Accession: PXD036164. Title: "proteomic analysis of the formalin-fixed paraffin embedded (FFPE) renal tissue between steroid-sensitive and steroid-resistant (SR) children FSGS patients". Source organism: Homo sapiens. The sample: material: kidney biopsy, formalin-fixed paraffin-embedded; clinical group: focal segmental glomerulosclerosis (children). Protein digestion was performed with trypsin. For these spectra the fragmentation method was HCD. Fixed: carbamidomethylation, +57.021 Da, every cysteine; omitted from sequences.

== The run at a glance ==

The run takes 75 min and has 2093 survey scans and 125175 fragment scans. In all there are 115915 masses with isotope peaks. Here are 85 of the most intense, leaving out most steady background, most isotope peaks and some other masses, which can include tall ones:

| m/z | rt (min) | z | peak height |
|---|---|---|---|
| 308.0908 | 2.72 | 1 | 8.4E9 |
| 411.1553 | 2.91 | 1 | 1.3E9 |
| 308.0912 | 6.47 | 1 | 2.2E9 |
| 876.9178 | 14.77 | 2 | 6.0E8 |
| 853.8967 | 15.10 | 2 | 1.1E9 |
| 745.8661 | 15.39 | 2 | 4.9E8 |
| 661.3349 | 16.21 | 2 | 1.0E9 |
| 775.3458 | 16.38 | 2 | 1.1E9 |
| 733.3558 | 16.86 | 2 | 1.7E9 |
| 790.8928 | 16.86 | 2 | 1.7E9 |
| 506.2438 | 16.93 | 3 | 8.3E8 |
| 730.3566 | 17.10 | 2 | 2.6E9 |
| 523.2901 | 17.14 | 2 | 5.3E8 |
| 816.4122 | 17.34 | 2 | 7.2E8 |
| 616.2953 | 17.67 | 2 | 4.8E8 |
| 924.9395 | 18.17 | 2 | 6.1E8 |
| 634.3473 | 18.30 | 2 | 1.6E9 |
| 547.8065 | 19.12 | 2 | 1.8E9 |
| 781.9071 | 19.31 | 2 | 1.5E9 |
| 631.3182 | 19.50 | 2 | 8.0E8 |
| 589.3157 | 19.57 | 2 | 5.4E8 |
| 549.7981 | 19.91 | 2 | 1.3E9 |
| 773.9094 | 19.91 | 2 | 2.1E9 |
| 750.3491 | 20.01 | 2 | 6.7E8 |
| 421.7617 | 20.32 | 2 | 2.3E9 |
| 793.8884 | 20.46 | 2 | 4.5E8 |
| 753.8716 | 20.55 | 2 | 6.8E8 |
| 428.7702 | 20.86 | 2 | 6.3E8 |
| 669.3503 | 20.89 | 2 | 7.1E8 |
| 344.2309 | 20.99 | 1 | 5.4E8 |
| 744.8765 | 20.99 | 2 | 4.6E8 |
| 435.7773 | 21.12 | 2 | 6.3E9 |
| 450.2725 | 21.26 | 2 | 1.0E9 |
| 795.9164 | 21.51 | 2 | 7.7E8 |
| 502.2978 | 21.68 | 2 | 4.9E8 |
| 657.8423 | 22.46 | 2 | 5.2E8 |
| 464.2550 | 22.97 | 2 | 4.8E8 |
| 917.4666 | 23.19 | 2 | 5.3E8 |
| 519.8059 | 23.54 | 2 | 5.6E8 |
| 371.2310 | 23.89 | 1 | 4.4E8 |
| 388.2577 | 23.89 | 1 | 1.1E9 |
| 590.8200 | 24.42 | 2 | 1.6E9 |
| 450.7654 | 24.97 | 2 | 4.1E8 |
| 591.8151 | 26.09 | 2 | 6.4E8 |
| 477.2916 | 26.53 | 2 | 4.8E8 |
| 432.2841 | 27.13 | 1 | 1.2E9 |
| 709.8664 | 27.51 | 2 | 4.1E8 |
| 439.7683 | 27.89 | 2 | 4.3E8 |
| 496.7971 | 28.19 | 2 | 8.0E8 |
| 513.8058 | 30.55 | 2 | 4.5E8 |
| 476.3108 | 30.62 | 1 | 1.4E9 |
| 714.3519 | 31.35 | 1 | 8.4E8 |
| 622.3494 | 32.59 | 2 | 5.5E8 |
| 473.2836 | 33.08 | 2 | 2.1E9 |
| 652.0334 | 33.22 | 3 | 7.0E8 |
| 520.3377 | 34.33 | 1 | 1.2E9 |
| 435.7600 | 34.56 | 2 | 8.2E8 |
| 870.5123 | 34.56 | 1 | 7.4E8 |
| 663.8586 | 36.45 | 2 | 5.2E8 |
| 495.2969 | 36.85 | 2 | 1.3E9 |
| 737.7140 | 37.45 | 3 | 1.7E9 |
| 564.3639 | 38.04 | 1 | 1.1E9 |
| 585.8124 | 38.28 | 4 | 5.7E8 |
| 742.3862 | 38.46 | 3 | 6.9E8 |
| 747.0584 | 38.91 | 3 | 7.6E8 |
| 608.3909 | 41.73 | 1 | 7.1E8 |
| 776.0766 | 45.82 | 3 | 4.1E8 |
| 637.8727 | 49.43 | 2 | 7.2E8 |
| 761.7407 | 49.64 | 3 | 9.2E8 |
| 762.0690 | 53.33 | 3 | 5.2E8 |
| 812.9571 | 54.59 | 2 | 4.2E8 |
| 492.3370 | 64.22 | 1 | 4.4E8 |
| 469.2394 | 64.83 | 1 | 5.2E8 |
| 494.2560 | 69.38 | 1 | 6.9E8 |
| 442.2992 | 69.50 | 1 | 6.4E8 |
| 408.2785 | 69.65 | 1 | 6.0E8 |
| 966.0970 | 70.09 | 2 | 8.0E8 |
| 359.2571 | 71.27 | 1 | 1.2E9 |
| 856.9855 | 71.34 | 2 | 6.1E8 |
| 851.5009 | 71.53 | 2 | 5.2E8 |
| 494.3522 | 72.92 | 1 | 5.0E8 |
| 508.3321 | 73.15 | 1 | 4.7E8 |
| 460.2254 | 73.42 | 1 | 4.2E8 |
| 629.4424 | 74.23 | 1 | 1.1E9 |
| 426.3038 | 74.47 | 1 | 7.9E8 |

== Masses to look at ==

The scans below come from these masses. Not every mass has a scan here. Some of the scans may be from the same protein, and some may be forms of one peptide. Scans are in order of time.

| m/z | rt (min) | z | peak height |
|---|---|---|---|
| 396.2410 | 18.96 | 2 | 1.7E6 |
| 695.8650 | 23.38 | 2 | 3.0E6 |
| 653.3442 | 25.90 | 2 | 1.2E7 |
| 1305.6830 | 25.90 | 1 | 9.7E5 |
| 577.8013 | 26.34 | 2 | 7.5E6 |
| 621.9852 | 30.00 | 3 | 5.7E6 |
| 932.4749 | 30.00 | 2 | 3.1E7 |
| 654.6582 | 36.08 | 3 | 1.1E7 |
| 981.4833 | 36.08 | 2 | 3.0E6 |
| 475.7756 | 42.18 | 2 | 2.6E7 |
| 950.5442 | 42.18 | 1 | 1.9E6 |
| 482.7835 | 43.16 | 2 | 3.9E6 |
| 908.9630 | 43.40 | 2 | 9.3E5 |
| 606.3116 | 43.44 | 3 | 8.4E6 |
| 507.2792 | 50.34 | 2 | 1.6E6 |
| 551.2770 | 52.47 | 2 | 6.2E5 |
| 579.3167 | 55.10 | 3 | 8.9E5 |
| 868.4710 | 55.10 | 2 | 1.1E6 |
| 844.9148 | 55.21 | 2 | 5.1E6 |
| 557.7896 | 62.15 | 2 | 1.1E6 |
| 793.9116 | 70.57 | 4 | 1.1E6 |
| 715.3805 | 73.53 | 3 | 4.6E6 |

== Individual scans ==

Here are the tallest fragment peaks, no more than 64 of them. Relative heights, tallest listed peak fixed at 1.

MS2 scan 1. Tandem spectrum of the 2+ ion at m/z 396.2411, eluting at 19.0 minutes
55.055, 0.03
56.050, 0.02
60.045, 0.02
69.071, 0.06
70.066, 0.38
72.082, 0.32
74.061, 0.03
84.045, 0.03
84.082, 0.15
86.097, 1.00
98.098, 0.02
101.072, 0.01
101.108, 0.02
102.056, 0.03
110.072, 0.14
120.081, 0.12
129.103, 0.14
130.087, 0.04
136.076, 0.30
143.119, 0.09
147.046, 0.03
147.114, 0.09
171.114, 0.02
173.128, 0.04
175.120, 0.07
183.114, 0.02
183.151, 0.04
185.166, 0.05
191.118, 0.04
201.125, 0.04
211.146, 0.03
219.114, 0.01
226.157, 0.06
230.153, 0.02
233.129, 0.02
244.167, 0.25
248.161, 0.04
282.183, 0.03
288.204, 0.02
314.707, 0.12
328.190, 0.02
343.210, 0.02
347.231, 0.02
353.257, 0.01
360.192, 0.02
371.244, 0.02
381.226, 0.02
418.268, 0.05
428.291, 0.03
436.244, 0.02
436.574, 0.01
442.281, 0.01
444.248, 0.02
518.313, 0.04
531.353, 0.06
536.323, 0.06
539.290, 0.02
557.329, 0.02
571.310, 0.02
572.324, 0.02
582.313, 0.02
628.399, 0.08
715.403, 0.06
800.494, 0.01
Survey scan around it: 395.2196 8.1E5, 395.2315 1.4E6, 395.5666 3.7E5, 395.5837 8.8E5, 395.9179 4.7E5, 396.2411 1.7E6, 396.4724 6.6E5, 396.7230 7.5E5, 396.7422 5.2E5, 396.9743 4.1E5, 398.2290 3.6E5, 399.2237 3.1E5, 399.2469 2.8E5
Peak assignments:
86.097  imm. L/I
70.066  imm. P
72.082  imm. V
136.076  imm. Y
84.082  imm. K-NH3
129.103  y1-H2O
314.707  y6++
147.114  y1
143.119  int AV-CO
531.353  y5
418.268  y4
248.161  y2
201.125  y4-NH3++
130.087  y1-NH3
183.151  int PL-CO
282.183  int PLA
74.061  imm. T
211.146  int PL
233.129  a2
230.153  y2-H2O
101.108  imm. K
347.231  y3
171.114  int AV
Peptide: YPLAVTK
Estimated confidence: 0.99

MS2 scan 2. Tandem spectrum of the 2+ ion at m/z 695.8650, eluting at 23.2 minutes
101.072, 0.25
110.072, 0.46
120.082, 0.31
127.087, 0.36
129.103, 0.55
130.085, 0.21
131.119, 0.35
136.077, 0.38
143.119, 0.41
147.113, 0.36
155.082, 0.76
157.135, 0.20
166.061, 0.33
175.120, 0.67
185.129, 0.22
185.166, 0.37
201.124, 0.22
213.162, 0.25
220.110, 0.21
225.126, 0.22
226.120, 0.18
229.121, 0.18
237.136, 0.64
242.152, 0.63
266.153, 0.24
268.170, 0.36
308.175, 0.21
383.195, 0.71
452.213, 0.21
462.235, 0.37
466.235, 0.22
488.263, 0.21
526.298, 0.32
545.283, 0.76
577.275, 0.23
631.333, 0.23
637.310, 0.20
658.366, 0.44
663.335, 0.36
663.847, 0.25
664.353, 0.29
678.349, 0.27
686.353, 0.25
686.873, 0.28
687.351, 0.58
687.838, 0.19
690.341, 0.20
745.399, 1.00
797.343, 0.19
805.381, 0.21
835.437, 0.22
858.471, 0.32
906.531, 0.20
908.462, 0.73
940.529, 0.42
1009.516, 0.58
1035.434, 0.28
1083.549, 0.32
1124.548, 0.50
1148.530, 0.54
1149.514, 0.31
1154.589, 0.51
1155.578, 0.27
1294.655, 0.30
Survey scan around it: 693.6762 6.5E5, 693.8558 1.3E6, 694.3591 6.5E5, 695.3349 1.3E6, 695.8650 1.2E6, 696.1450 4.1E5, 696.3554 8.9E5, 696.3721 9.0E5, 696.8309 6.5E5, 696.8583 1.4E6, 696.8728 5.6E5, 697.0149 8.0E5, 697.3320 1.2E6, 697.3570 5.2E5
Peak assignments:
175.120  y1
237.136  b2
687.351  precursor-NH3++
1154.589  y10
110.072  imm. H
136.077  imm. Y
1083.549  y9
120.082  imm. F
835.437  y7
308.175  b3
Peptide: VHATFYTPEGLR
Estimated confidence: 0.60

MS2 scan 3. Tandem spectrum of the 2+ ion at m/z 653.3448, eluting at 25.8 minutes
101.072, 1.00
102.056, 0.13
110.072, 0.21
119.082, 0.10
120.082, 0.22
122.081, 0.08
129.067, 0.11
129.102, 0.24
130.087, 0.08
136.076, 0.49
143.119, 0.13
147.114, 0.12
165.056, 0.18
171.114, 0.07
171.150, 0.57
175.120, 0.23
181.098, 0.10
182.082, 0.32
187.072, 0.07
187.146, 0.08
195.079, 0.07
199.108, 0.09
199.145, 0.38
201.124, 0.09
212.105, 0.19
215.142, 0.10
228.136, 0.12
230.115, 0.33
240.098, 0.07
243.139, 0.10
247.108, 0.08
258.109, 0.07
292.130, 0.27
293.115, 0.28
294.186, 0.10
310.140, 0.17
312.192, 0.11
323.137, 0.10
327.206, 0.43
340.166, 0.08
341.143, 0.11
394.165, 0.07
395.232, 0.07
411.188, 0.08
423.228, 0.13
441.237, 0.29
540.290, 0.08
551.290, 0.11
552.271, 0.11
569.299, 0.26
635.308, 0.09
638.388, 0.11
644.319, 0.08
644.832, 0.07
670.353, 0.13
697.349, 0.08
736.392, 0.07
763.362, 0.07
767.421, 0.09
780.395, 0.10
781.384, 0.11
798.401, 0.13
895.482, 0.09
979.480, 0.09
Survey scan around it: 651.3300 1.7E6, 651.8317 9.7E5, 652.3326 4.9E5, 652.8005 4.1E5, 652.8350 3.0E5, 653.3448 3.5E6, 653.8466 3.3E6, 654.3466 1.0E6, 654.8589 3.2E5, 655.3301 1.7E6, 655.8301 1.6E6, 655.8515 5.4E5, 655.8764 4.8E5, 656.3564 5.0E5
Peak assignments:
101.072  imm. Q
171.150  a2
136.076  imm. Y
327.206  b3
199.145  b2
182.082  y1
441.237  int PTLE
293.115  y2-NH3
292.130  y2-H2O
569.299  int PTLEQ
310.140  y2
102.056  imm. E
781.384  y6
638.388  b6
312.192  int PTL
767.421  b7
895.482  b8
979.480  y8
411.188  y3
763.362  y6-H2O
394.165  y3-NH3
644.832  precursor-NH3++
Peptide: VVQPTLEQTQY
Estimated confidence: 0.99

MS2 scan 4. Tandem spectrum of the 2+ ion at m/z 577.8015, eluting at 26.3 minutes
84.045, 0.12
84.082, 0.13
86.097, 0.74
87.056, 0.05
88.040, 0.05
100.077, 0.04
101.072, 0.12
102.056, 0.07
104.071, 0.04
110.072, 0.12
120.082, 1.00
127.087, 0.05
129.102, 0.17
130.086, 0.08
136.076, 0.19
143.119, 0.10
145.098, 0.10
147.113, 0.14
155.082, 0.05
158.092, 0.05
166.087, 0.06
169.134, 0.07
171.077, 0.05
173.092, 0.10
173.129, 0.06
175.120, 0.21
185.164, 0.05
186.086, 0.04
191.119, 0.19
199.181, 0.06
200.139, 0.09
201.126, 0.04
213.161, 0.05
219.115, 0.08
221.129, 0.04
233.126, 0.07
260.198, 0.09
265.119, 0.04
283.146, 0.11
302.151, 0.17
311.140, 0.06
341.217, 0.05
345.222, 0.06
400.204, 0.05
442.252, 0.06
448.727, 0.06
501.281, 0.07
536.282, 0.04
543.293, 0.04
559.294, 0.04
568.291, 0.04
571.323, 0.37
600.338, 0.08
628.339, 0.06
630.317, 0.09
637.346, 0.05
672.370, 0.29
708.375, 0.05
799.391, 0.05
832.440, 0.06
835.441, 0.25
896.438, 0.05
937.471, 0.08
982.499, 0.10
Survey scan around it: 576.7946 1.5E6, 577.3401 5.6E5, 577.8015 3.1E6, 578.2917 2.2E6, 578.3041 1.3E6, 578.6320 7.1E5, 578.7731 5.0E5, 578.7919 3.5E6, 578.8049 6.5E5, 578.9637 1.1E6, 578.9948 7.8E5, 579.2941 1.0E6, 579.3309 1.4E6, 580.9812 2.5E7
Peak assignments:
120.082  imm. F
86.097  imm. L/I
571.323  y5
672.370  y6
835.441  y7
175.120  y1
136.076  imm. Y
302.151  b3-H2O
84.045  imm. E-H2O
283.146  int FY-CO
982.499  y8
173.092  b2
145.098  a2
102.056  imm. E
311.140  int FY
345.222  y3
155.082  b2-H2O
158.092  y1-NH3
265.119  int YT
Peptide: ATFYTPEGLR
Estimated confidence: 0.99

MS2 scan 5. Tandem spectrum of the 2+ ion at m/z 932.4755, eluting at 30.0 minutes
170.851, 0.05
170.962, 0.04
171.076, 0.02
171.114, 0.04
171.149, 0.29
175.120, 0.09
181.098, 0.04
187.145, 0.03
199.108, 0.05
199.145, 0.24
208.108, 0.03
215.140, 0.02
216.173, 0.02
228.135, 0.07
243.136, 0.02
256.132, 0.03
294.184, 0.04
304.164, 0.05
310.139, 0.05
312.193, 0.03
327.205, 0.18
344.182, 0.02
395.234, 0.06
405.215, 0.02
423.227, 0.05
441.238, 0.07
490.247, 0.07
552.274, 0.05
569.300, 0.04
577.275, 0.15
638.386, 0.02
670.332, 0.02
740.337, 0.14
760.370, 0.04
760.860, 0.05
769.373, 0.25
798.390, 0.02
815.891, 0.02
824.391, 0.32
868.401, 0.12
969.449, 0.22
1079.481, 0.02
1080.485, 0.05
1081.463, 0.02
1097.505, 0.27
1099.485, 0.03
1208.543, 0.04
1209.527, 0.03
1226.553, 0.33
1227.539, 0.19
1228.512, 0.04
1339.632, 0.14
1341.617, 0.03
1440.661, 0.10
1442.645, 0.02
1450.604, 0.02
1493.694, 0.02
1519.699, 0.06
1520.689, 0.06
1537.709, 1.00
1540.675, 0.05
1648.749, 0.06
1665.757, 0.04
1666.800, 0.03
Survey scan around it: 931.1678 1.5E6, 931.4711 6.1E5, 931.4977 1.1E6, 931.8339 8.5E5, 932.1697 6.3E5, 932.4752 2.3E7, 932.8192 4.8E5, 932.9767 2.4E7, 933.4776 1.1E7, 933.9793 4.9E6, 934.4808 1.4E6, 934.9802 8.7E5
Relative to scan 3, the neutral mass is about 558.26 Da heavier. The peaks in common include that scan's b2, b3 and b6. Shifted by that mass: that scan's y1 to 740.337 (y5 here), y2 to 868.401 (y6 here), y3 to 969.449 (y7 here), y6 to 1339.632 (y10 here).
Peak assignments:
1226.553  y9
824.391  y13-H2O++
171.149  a2
1097.505  y8
769.373  y12++
199.145  b2
969.449  y7
327.205  b3
577.275  y4
1339.632  y10
740.337  y5
868.401  y6
1440.661  y11
175.120  y1
228.135  int VQ
490.247  y3
441.238  int PTLE
1520.689  y12-NH3
1648.749  y13-NH3
304.164  y2
1080.485  y8-NH3
760.860  y12-NH3++
199.108  int PT
294.184  int PTL-H2O
569.300  int PTLEQ
181.098  int PT-H2O
171.114  int PT-CO
760.370  y12-H2O++
1208.543  y9-H2O
1209.527  y9-NH3
312.193  int PTL
187.145  int TL-CO
1079.481  y8-H2O
243.136  int LE
638.386  b6
670.332  y10++
344.182  int TLE
215.140  int TL
Peptide: VVQPTLEQTQYSWER
Estimated confidence: 0.99

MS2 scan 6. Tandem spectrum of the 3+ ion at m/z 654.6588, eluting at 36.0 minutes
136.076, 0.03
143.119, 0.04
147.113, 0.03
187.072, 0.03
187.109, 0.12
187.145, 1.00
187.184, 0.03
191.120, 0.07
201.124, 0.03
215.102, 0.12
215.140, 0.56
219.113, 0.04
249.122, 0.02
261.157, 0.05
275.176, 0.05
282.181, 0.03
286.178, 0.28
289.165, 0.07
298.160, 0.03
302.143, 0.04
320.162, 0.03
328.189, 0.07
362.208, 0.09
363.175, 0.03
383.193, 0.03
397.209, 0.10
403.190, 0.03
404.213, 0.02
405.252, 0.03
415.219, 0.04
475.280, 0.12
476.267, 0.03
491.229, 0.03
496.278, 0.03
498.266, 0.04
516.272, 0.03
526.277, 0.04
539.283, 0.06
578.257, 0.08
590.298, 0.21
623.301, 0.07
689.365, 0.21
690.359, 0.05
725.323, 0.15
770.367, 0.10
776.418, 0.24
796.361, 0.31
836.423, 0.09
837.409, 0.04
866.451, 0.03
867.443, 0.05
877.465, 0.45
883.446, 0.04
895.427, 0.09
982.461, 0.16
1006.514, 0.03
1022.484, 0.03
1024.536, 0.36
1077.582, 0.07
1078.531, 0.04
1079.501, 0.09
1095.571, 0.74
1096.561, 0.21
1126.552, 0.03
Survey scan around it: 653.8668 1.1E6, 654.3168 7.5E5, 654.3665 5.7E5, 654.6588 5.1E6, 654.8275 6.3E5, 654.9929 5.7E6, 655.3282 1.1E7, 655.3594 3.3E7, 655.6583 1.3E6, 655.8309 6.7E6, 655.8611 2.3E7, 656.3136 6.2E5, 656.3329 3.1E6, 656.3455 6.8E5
Peak assignments:
770.367  b6
1079.501  y11
836.423  y8
623.301  b5
275.176  y3
883.446  b7
1022.484  y10
147.113  y1
1126.552  b10
201.124  y2-NH3
404.213  y4
Peptide: M[Oxidation]PHQLFIGGEFVDAEGAK
Estimated confidence: 0.90
Likely also present: DVLSVAFSSDNR (2+, m/z 655.33): b2 215.102, y2 289.165, b3 328.189, b4 415.219, y5 578.257, y6 725.323, y7 796.361, y8 895.427, y9 982.461

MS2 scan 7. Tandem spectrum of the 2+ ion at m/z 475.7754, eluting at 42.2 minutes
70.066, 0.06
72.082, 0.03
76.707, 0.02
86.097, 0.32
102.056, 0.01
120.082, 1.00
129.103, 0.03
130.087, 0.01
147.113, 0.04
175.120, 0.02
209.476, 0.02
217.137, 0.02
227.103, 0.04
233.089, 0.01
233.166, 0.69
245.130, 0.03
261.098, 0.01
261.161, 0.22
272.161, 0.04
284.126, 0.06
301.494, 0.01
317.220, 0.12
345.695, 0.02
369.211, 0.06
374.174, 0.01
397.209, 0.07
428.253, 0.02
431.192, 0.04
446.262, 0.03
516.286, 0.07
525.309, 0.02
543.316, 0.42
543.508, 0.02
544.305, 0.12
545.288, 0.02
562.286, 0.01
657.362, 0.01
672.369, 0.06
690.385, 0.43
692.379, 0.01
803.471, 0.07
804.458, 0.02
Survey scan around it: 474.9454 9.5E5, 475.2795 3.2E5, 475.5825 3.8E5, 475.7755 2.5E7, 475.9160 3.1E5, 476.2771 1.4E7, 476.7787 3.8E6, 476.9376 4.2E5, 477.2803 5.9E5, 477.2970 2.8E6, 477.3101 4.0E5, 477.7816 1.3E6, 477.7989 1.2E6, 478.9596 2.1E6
Peak assignments:
120.082  imm. F
233.166  a2
690.385  y6
543.316  y5
86.097  imm. L/I
261.161  b2
317.220  y3
397.209  int PEGI
803.471  y7
672.369  y6-H2O
70.066  imm. P
284.126  int PEG
147.113  y1
272.161  y5++
431.192  int FPEG
227.103  int PE
446.262  y4
245.130  int FP
129.103  y1-H2O
345.695  y6++
217.137  int FP-CO
525.309  y5-H2O
428.253  y4-H2O
130.087  y1-NH3
374.174  int FPE
102.056  imm. E
Peptide: FLFPEGIK
Estimated confidence: 0.99

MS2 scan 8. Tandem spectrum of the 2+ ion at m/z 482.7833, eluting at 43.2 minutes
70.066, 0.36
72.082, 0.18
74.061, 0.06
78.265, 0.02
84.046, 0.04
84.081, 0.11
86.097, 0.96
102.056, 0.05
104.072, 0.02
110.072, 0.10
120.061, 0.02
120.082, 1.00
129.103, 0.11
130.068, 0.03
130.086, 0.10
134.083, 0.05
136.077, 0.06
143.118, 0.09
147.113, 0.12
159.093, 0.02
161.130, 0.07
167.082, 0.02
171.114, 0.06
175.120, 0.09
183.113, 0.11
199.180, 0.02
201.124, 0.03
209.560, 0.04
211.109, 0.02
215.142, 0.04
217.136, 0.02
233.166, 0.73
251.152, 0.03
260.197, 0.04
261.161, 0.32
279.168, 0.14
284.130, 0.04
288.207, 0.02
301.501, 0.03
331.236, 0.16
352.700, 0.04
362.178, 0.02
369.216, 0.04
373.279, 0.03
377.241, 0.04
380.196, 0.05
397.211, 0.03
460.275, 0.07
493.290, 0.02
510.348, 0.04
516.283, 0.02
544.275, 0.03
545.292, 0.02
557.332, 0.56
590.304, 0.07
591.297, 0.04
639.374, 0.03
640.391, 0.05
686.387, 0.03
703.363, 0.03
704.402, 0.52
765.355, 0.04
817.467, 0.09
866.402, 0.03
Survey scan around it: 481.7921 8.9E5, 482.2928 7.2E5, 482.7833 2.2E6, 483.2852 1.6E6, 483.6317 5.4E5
Peak assignments:
120.082  imm. F
86.097  imm. L/I
233.166  a2
557.332  y5
704.402  y6
70.066  imm. P
261.161  b2
279.168  y5++
147.113  y1
129.103  y1-H2O
84.081  imm. K-NH3
130.086  y1-NH3
143.118  int GI-CO
817.467  y7
460.275  y4
171.114  int GI
352.700  y6++
260.197  y2
686.387  y6-H2O
Peptide: FLFPE[Methyl]GIK
Estimated confidence: 0.30

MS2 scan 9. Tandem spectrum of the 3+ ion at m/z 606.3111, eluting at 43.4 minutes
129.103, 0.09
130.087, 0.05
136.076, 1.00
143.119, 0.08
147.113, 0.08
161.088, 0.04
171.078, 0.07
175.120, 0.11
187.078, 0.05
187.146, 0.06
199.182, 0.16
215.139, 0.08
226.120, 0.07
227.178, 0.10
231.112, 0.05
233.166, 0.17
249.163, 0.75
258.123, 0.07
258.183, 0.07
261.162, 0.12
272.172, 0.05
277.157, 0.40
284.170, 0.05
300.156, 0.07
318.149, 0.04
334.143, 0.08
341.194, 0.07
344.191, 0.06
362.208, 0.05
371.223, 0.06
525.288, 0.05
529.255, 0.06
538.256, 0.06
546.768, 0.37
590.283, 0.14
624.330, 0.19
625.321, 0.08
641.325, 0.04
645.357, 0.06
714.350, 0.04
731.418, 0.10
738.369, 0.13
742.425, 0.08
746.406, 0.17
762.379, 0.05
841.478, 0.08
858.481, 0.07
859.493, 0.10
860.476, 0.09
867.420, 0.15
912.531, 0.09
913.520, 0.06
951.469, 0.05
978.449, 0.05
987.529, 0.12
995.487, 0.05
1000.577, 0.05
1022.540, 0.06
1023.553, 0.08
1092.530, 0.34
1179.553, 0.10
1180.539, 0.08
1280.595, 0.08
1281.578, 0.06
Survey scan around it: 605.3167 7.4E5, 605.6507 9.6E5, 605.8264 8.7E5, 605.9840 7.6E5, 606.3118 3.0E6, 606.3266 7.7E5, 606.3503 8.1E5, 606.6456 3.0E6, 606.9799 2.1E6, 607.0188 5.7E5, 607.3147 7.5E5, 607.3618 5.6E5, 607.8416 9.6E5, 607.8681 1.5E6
Peak assignments:
136.076  imm. Y
249.163  a2
277.157  b2
546.768  y9++
1092.530  y9
624.330  y5
233.166  int LF-CO
199.182  int LL-CO
867.420  y7
590.283  y10++
738.369  y6
261.162  int LF
227.178  int LL
1179.553  y10
129.103  y1-H2O
1280.595  y11
147.113  y1
226.120  int PQ
341.194  y3
538.256  y9-NH3++
978.449  y8-NH3
995.487  y8
362.208  int LFT
284.170  y2
130.087  y1-NH3
762.379  y13-NH3++
714.350  y12++
Peptide: YLLFTSPQENPWGHK
Estimated confidence: 0.99

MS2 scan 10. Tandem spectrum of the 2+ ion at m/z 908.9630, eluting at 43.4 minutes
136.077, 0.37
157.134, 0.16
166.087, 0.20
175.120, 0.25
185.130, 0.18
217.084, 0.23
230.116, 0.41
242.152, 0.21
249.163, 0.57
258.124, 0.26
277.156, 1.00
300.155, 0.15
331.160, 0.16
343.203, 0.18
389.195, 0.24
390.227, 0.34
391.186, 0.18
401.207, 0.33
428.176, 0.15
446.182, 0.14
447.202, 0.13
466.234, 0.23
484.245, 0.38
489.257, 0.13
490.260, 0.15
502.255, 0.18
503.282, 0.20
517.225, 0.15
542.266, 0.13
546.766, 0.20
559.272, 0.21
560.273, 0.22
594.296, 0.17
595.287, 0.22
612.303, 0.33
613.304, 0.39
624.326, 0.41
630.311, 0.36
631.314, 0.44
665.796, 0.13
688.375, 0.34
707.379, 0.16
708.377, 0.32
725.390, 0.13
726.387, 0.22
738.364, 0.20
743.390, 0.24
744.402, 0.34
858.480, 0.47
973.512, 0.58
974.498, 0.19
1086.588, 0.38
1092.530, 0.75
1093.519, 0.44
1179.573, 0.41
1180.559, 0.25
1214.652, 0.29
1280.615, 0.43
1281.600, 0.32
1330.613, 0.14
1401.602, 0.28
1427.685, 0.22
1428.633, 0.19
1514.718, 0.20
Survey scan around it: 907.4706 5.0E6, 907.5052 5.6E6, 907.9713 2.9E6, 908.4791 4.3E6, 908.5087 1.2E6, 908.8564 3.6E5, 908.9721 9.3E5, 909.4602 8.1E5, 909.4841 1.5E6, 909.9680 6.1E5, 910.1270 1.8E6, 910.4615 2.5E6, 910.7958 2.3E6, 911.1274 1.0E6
The same neutral mass as scan 9, in a different charge state and at about the same time. Recurring here: that scan's b2, y5, y6, y9, y9++, y10 and y11.
Peak assignments:
277.156  b2
1092.530  y9
249.163  a2
1280.615  y11
624.326  y5
1179.573  y10
136.077  imm. Y
1427.685  y12
738.364  y6
546.766  y9++
707.379  b6-H2O
725.390  b6
Peptide: YLLFTSPQENPWGHK
Estimated confidence: 0.99

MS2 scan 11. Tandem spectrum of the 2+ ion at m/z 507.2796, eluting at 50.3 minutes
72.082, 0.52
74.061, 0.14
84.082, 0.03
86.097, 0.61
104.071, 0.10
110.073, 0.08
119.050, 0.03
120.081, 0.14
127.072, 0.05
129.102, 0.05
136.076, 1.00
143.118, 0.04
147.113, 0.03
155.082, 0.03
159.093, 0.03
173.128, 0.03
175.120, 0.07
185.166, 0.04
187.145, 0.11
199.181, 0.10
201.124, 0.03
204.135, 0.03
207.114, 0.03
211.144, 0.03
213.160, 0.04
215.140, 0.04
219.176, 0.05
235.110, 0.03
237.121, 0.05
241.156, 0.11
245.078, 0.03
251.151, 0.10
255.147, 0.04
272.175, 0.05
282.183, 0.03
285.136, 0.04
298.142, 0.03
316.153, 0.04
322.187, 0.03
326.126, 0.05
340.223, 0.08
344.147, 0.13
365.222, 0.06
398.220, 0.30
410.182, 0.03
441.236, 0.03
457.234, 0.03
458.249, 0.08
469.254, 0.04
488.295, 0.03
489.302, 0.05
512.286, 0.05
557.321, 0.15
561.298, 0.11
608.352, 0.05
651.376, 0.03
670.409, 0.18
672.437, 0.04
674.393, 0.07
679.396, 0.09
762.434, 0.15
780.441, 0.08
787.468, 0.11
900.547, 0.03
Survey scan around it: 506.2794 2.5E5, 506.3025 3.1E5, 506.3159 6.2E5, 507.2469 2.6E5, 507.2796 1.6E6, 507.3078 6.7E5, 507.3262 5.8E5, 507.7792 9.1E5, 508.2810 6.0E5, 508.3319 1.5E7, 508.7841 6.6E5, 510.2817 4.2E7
Peak assignments:
86.097  imm. L/I
72.082  imm. V
670.409  y5
557.321  y4
74.061  imm. T
344.147  b3
458.249  y3
175.120  y1
272.175  y2
255.147  y2-NH3
316.153  a3
159.093  imm. W
245.078  b2
457.234  b4
Peptide: [Formyl]-DTVIVWPR
Estimated confidence: 0.85

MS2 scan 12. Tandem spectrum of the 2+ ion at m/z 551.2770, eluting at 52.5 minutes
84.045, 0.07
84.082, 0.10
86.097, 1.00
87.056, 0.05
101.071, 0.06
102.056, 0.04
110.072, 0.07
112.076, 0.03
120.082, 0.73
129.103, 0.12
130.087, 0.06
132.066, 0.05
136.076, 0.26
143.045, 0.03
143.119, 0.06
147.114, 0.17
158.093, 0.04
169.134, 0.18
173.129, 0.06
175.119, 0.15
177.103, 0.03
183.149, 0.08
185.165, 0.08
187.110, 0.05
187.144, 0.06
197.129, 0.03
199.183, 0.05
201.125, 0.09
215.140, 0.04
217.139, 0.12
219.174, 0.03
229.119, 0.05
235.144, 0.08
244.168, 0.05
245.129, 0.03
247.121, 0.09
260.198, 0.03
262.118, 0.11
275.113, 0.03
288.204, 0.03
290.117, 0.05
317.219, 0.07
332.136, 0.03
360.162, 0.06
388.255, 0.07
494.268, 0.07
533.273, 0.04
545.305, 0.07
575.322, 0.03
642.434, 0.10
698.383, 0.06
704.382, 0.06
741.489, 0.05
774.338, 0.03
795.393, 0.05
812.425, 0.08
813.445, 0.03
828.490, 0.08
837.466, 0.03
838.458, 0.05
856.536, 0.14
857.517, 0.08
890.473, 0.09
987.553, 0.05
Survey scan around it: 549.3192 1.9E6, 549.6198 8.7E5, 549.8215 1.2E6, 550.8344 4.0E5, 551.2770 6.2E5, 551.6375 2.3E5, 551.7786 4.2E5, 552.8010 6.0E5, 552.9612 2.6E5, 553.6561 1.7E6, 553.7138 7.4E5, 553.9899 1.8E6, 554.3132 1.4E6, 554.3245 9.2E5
Peak assignments:
86.097  imm. L/I
120.082  imm. F
136.076  imm. Y
147.114  y1
129.103  y1-H2O
262.118  a3
84.082  imm. K-NH3
812.425  y7
388.255  y4
317.219  y3
130.087  y1-NH3
698.383  y6
795.393  y7-NH3
290.117  b3
87.056  imm. N
143.045  b2
260.198  y2
Peptide: [Formyl]-GGFNFYAGLK
Estimated confidence: 0.70

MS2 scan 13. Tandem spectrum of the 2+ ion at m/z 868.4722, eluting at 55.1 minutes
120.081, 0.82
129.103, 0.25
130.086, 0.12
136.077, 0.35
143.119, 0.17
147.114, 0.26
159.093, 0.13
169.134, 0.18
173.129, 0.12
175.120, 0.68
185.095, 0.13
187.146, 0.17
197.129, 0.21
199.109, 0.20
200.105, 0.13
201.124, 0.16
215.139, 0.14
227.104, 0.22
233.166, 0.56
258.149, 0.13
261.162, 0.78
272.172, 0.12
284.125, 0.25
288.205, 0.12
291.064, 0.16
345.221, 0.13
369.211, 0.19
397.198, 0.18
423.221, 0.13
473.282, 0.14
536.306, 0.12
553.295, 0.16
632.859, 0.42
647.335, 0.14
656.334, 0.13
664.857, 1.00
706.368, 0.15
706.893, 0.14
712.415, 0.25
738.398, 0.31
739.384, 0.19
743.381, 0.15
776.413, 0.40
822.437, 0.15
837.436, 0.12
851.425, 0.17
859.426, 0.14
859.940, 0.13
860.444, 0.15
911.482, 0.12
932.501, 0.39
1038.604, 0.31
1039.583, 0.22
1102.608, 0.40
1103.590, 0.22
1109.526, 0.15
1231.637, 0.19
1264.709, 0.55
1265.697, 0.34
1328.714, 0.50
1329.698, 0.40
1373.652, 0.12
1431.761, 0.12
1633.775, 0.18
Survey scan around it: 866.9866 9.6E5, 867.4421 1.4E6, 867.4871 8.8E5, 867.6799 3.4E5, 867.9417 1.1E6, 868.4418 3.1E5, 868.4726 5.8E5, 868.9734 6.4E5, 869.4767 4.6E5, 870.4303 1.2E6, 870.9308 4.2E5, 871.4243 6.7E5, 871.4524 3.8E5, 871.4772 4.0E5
Relative to scan 7, this peptide measures about 785.39 Da heavier. Shared peaks include scan 7's b2. Shifted by that mass, divided by the ion's charge: scan 7's y1 to 932.501 (y8 here), y3 to 1102.608 (y10 here), y4 to 1231.637 (y11 here), y5 to 1328.714 (y12 here), y5++ to 664.857 (y12++ here).
Peak assignments:
664.857  y12++
120.081  imm. F
261.162  b2
175.120  y1
233.166  a2
1264.709  y12-CH4SO
1328.714  y12
632.859  y12-CH4SO++
1102.608  y10
776.413  y7
932.501  y8
738.398  y13++
284.125  int PEG
712.415  y7-CH4SO
227.104  int PE
199.109  int PE-CO
1231.637  y11
860.444  precursor-NH3++ iso1
473.282  y4
345.221  y3
656.334  y12-NH3++
200.105  int QA
859.940  precursor-NH3++
Peptide: FLFPEGIK[Formyl]GM[Oxidation]VQAVR
Estimated confidence: 0.90

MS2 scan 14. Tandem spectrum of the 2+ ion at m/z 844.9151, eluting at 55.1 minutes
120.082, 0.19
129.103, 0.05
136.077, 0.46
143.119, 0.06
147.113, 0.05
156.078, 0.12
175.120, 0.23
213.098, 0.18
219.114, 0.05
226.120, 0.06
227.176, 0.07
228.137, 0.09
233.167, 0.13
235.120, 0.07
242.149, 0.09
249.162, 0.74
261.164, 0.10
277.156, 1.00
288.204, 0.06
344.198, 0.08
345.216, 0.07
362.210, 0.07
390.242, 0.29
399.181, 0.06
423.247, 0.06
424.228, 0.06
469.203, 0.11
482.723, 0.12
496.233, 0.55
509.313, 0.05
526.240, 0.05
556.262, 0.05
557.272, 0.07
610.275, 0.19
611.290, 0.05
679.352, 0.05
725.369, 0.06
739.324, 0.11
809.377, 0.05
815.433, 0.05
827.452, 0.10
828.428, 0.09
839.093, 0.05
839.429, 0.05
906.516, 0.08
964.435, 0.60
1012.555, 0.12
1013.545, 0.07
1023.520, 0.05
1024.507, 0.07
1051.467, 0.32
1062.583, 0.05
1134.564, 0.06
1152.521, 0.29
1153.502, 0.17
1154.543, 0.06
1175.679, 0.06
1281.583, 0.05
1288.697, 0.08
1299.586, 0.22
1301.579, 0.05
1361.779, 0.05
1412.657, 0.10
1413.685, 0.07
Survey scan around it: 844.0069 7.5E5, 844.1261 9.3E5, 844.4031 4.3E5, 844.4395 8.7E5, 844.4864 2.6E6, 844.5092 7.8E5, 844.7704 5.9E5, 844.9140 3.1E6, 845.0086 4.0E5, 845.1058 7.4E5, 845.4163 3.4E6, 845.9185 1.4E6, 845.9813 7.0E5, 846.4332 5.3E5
Compared with scan 10, the neutral mass is about 128.10 Da lighter. Recurring here: that scan's b2. Moved by the same mass, divided by the ion's charge: scan 10's y5 to 496.233 (y4 here), y6 to 610.275 (y5 here), y9 to 964.435 (y8 here), y9++ to 482.723 (y8++ here), y10 to 1051.467 (y9 here).
Peak assignments:
277.156  b2
249.162  a2
964.435  y8
496.233  y4
136.077  imm. Y
1051.467  y9
390.242  b3
1152.521  y10
1299.586  y11
610.275  y5
120.082  imm. F
213.098  y2
233.167  int LF-CO
156.078  y1
482.723  y8++
739.324  y6
1412.657  y12
261.164  int LF
344.198  int LFT-H2O
227.176  int LL
362.210  int LFT
399.181  y3
226.120  int PQ
526.240  y9++
1281.583  y11-H2O
Peptide: YLLFTSPQENPWGH
Estimated confidence: 0.99

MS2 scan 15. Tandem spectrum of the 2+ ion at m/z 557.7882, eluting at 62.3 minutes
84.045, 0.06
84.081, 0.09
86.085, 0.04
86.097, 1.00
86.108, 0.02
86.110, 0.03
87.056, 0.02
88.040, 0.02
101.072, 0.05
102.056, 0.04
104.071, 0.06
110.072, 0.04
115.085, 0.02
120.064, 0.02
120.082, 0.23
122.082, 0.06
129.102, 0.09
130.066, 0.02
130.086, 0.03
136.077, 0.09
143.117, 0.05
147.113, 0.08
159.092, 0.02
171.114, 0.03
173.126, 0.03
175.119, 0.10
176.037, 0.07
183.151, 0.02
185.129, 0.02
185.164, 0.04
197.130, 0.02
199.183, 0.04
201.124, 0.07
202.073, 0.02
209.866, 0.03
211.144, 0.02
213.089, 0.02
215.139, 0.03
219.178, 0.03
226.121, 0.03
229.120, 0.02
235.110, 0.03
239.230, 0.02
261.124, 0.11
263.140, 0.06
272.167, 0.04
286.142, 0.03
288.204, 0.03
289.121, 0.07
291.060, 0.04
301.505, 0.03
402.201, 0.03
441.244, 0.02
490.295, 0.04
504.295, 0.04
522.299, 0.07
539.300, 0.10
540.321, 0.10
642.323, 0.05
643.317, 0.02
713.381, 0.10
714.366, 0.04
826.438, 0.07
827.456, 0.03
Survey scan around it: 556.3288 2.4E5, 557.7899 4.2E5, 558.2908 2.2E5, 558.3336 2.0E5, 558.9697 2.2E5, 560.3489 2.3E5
Peak assignments:
86.097  imm. L/I
120.082  imm. F
261.124  a2
129.102  y1-H2O
84.081  imm. K-NH3
147.113  y1
176.037  b1
289.121  b2
826.438  y7
642.323  y5
402.201  b3
130.086  y1-NH3
185.129  int LA
441.244  y3
87.056  imm. N
Peptide: [Formyl]-M[Oxidation]ILASNFFK
Estimated confidence: 0.45

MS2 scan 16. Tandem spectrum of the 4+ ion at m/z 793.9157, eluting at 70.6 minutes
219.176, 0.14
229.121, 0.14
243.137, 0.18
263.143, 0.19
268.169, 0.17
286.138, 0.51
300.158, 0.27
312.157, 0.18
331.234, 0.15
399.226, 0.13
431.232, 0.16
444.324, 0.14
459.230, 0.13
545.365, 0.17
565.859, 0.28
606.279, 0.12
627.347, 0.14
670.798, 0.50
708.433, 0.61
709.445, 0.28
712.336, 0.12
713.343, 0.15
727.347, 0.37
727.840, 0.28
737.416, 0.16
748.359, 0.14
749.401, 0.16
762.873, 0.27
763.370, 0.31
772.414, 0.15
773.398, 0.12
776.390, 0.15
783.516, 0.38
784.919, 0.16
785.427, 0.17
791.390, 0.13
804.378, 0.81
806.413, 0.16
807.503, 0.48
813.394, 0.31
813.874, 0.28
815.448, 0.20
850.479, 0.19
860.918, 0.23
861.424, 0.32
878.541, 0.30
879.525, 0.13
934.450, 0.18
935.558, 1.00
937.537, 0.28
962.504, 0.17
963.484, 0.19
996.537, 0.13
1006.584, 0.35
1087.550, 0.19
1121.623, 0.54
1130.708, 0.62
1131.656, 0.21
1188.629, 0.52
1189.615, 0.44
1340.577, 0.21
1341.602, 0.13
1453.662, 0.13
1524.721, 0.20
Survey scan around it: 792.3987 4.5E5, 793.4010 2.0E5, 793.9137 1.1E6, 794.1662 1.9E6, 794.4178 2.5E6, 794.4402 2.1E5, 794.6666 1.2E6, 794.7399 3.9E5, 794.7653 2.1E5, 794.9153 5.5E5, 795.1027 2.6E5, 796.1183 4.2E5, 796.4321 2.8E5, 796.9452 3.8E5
Peak assignments:
935.558  y9
804.378  b14-H2O++
708.433  y6
1121.623  y11
670.798  b11++
807.503  y7
727.347  b12++
1006.584  y10
861.424  b15-NH3++
763.370  b13++ iso1
813.394  b14++
878.541  y8
762.873  b13++
300.158  b3
860.918  b15-H2O++
1340.577  b11
1524.721  b13
263.143  int VY
934.450  b16++
243.137  int EL
545.365  y5
331.234  y3
444.324  y4
229.121  int DL
1453.662  b12
606.279  b10++
Peptide: LADLM[Oxidation]EQHQEELATIEALDAGAVYTLALK
Estimated confidence: 0.99

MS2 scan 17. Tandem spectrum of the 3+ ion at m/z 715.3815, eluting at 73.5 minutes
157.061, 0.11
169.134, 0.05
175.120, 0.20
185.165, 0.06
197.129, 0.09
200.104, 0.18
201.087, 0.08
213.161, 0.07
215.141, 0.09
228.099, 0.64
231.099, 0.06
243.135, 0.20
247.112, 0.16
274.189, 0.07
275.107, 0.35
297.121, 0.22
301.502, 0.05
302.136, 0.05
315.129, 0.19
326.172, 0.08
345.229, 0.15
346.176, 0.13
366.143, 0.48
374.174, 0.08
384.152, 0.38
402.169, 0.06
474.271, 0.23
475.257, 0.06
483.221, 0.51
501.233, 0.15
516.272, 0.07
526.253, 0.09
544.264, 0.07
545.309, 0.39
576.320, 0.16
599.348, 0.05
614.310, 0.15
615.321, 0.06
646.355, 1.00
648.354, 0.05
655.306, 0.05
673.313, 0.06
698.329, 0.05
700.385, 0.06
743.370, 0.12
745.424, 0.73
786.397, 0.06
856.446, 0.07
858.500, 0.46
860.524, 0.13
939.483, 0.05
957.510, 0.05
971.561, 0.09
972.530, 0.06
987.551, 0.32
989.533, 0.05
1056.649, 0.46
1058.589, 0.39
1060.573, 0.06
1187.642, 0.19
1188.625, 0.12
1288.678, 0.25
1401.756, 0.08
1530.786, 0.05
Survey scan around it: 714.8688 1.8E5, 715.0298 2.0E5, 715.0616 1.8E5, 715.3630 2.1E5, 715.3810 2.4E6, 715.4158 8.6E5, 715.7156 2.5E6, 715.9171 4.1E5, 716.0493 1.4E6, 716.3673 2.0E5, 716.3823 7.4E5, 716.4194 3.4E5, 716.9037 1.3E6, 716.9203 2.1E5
Peak assignments:
646.355  y6
745.424  y7
228.099  b3
483.221  b6-H2O
858.500  y8
1058.589  y10
545.309  y5
384.152  b5-H2O
987.551  y9
1288.678  y12
474.271  y4
297.121  b4-H2O
243.135  int LE
175.120  y1
1187.642  y11
315.129  b4
200.104  a3
501.233  b6
614.310  b7
345.229  y3
743.370  b8
157.061  b2
215.141  int LT
197.129  int LT-H2O
1401.756  y13
201.087  int EA
274.189  y2
213.161  int VL
856.446  b9
402.169  b5
231.099  int TE
185.165  int VL-CO
939.483  b10-H2O
302.136  int TEA
1530.786  y14
Peptide: [Formyl]-GAASSVLELTEAELVTAEAVR
Estimated confidence: 0.85

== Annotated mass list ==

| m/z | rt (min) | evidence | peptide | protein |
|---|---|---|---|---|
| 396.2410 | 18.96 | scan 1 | YPLAVTK | AOC1 |
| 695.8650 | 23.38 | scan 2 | VHATFYTPEGLR (uncertain) | AOC1, if the peptide is right |
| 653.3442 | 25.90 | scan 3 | VVQPTLEQTQY | AOC1 |
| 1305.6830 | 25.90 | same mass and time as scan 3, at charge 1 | VVQPTLEQTQY | AOC1 |
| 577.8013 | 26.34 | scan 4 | ATFYTPEGLR | AOC1 |
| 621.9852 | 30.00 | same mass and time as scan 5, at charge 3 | VVQPTLEQTQYSWER | AOC1 |
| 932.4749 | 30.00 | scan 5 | VVQPTLEQTQYSWER | AOC1 |
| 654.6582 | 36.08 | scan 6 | M[Oxidation]PHQLFIGGEFVDAEGAK | ALDH1L1 |
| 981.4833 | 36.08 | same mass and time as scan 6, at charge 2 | M[Oxidation]PHQLFIGGEFVDAEGAK | ALDH1L1 |
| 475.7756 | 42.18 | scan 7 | FLFPEGIK | ALDH1L1 (or a close relative) |
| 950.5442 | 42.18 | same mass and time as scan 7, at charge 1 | FLFPEGIK | ALDH1L1 (or a close relative) |
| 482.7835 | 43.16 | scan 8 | FLFPE[Methyl]GIK (only a guess) | ALDH1L1 (or a close relative), if the peptide is right |
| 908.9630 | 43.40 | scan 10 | YLLFTSPQENPWGHK | AOC1 |
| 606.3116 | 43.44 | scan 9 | YLLFTSPQENPWGHK | AOC1 |
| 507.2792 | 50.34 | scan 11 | [Formyl]-DTVIVWPR | AOC1 |
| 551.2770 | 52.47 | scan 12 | [Formyl]-GGFNFYAGLK (uncertain) | AOC1, if the peptide is right |
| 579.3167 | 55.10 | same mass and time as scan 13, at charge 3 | FLFPEGIK[Formyl]GM[Oxidation]VQAVR | ALDH1L1 |
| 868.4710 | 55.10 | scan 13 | FLFPEGIK[Formyl]GM[Oxidation]VQAVR | ALDH1L1 |
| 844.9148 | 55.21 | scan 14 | YLLFTSPQENPWGH | AOC1 |
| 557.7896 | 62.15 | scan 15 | [Formyl]-M[Oxidation]ILASNFFK (only a guess) | ALDH1L1, if the peptide is right |
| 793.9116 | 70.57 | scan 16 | LADLM[Oxidation]EQHQEELATIEALDAGAVYTLALK | ALDH1L1 |
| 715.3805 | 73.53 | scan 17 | [Formyl]-GAASSVLELTEAELVTAEAVR | ALDH1L1 |

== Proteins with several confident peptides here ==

- Scans 1, 3, 4, 5, 9, 10, 11 and 14: 7 peptides of Diamine oxidase [copper-containing] (AOC1, P19801). These scans cover residues 487-496, 549-563, 576-590, 620-626 and 712-719 of its 751 residues. Scans 2 and 12 may belong here too.
- Scans 6, 7, 13, 16 and 17: 5 peptides of Cytosolic 10-formyltetrahydrofolate dehydrogenase (ALDH1L1, O75891). These scans cover residues 167-181, 308-328, 420-437 and 492-520 of its 902 residues. 1 of the peptides could also come from a close relative. Scans 8 and 15 may belong here too.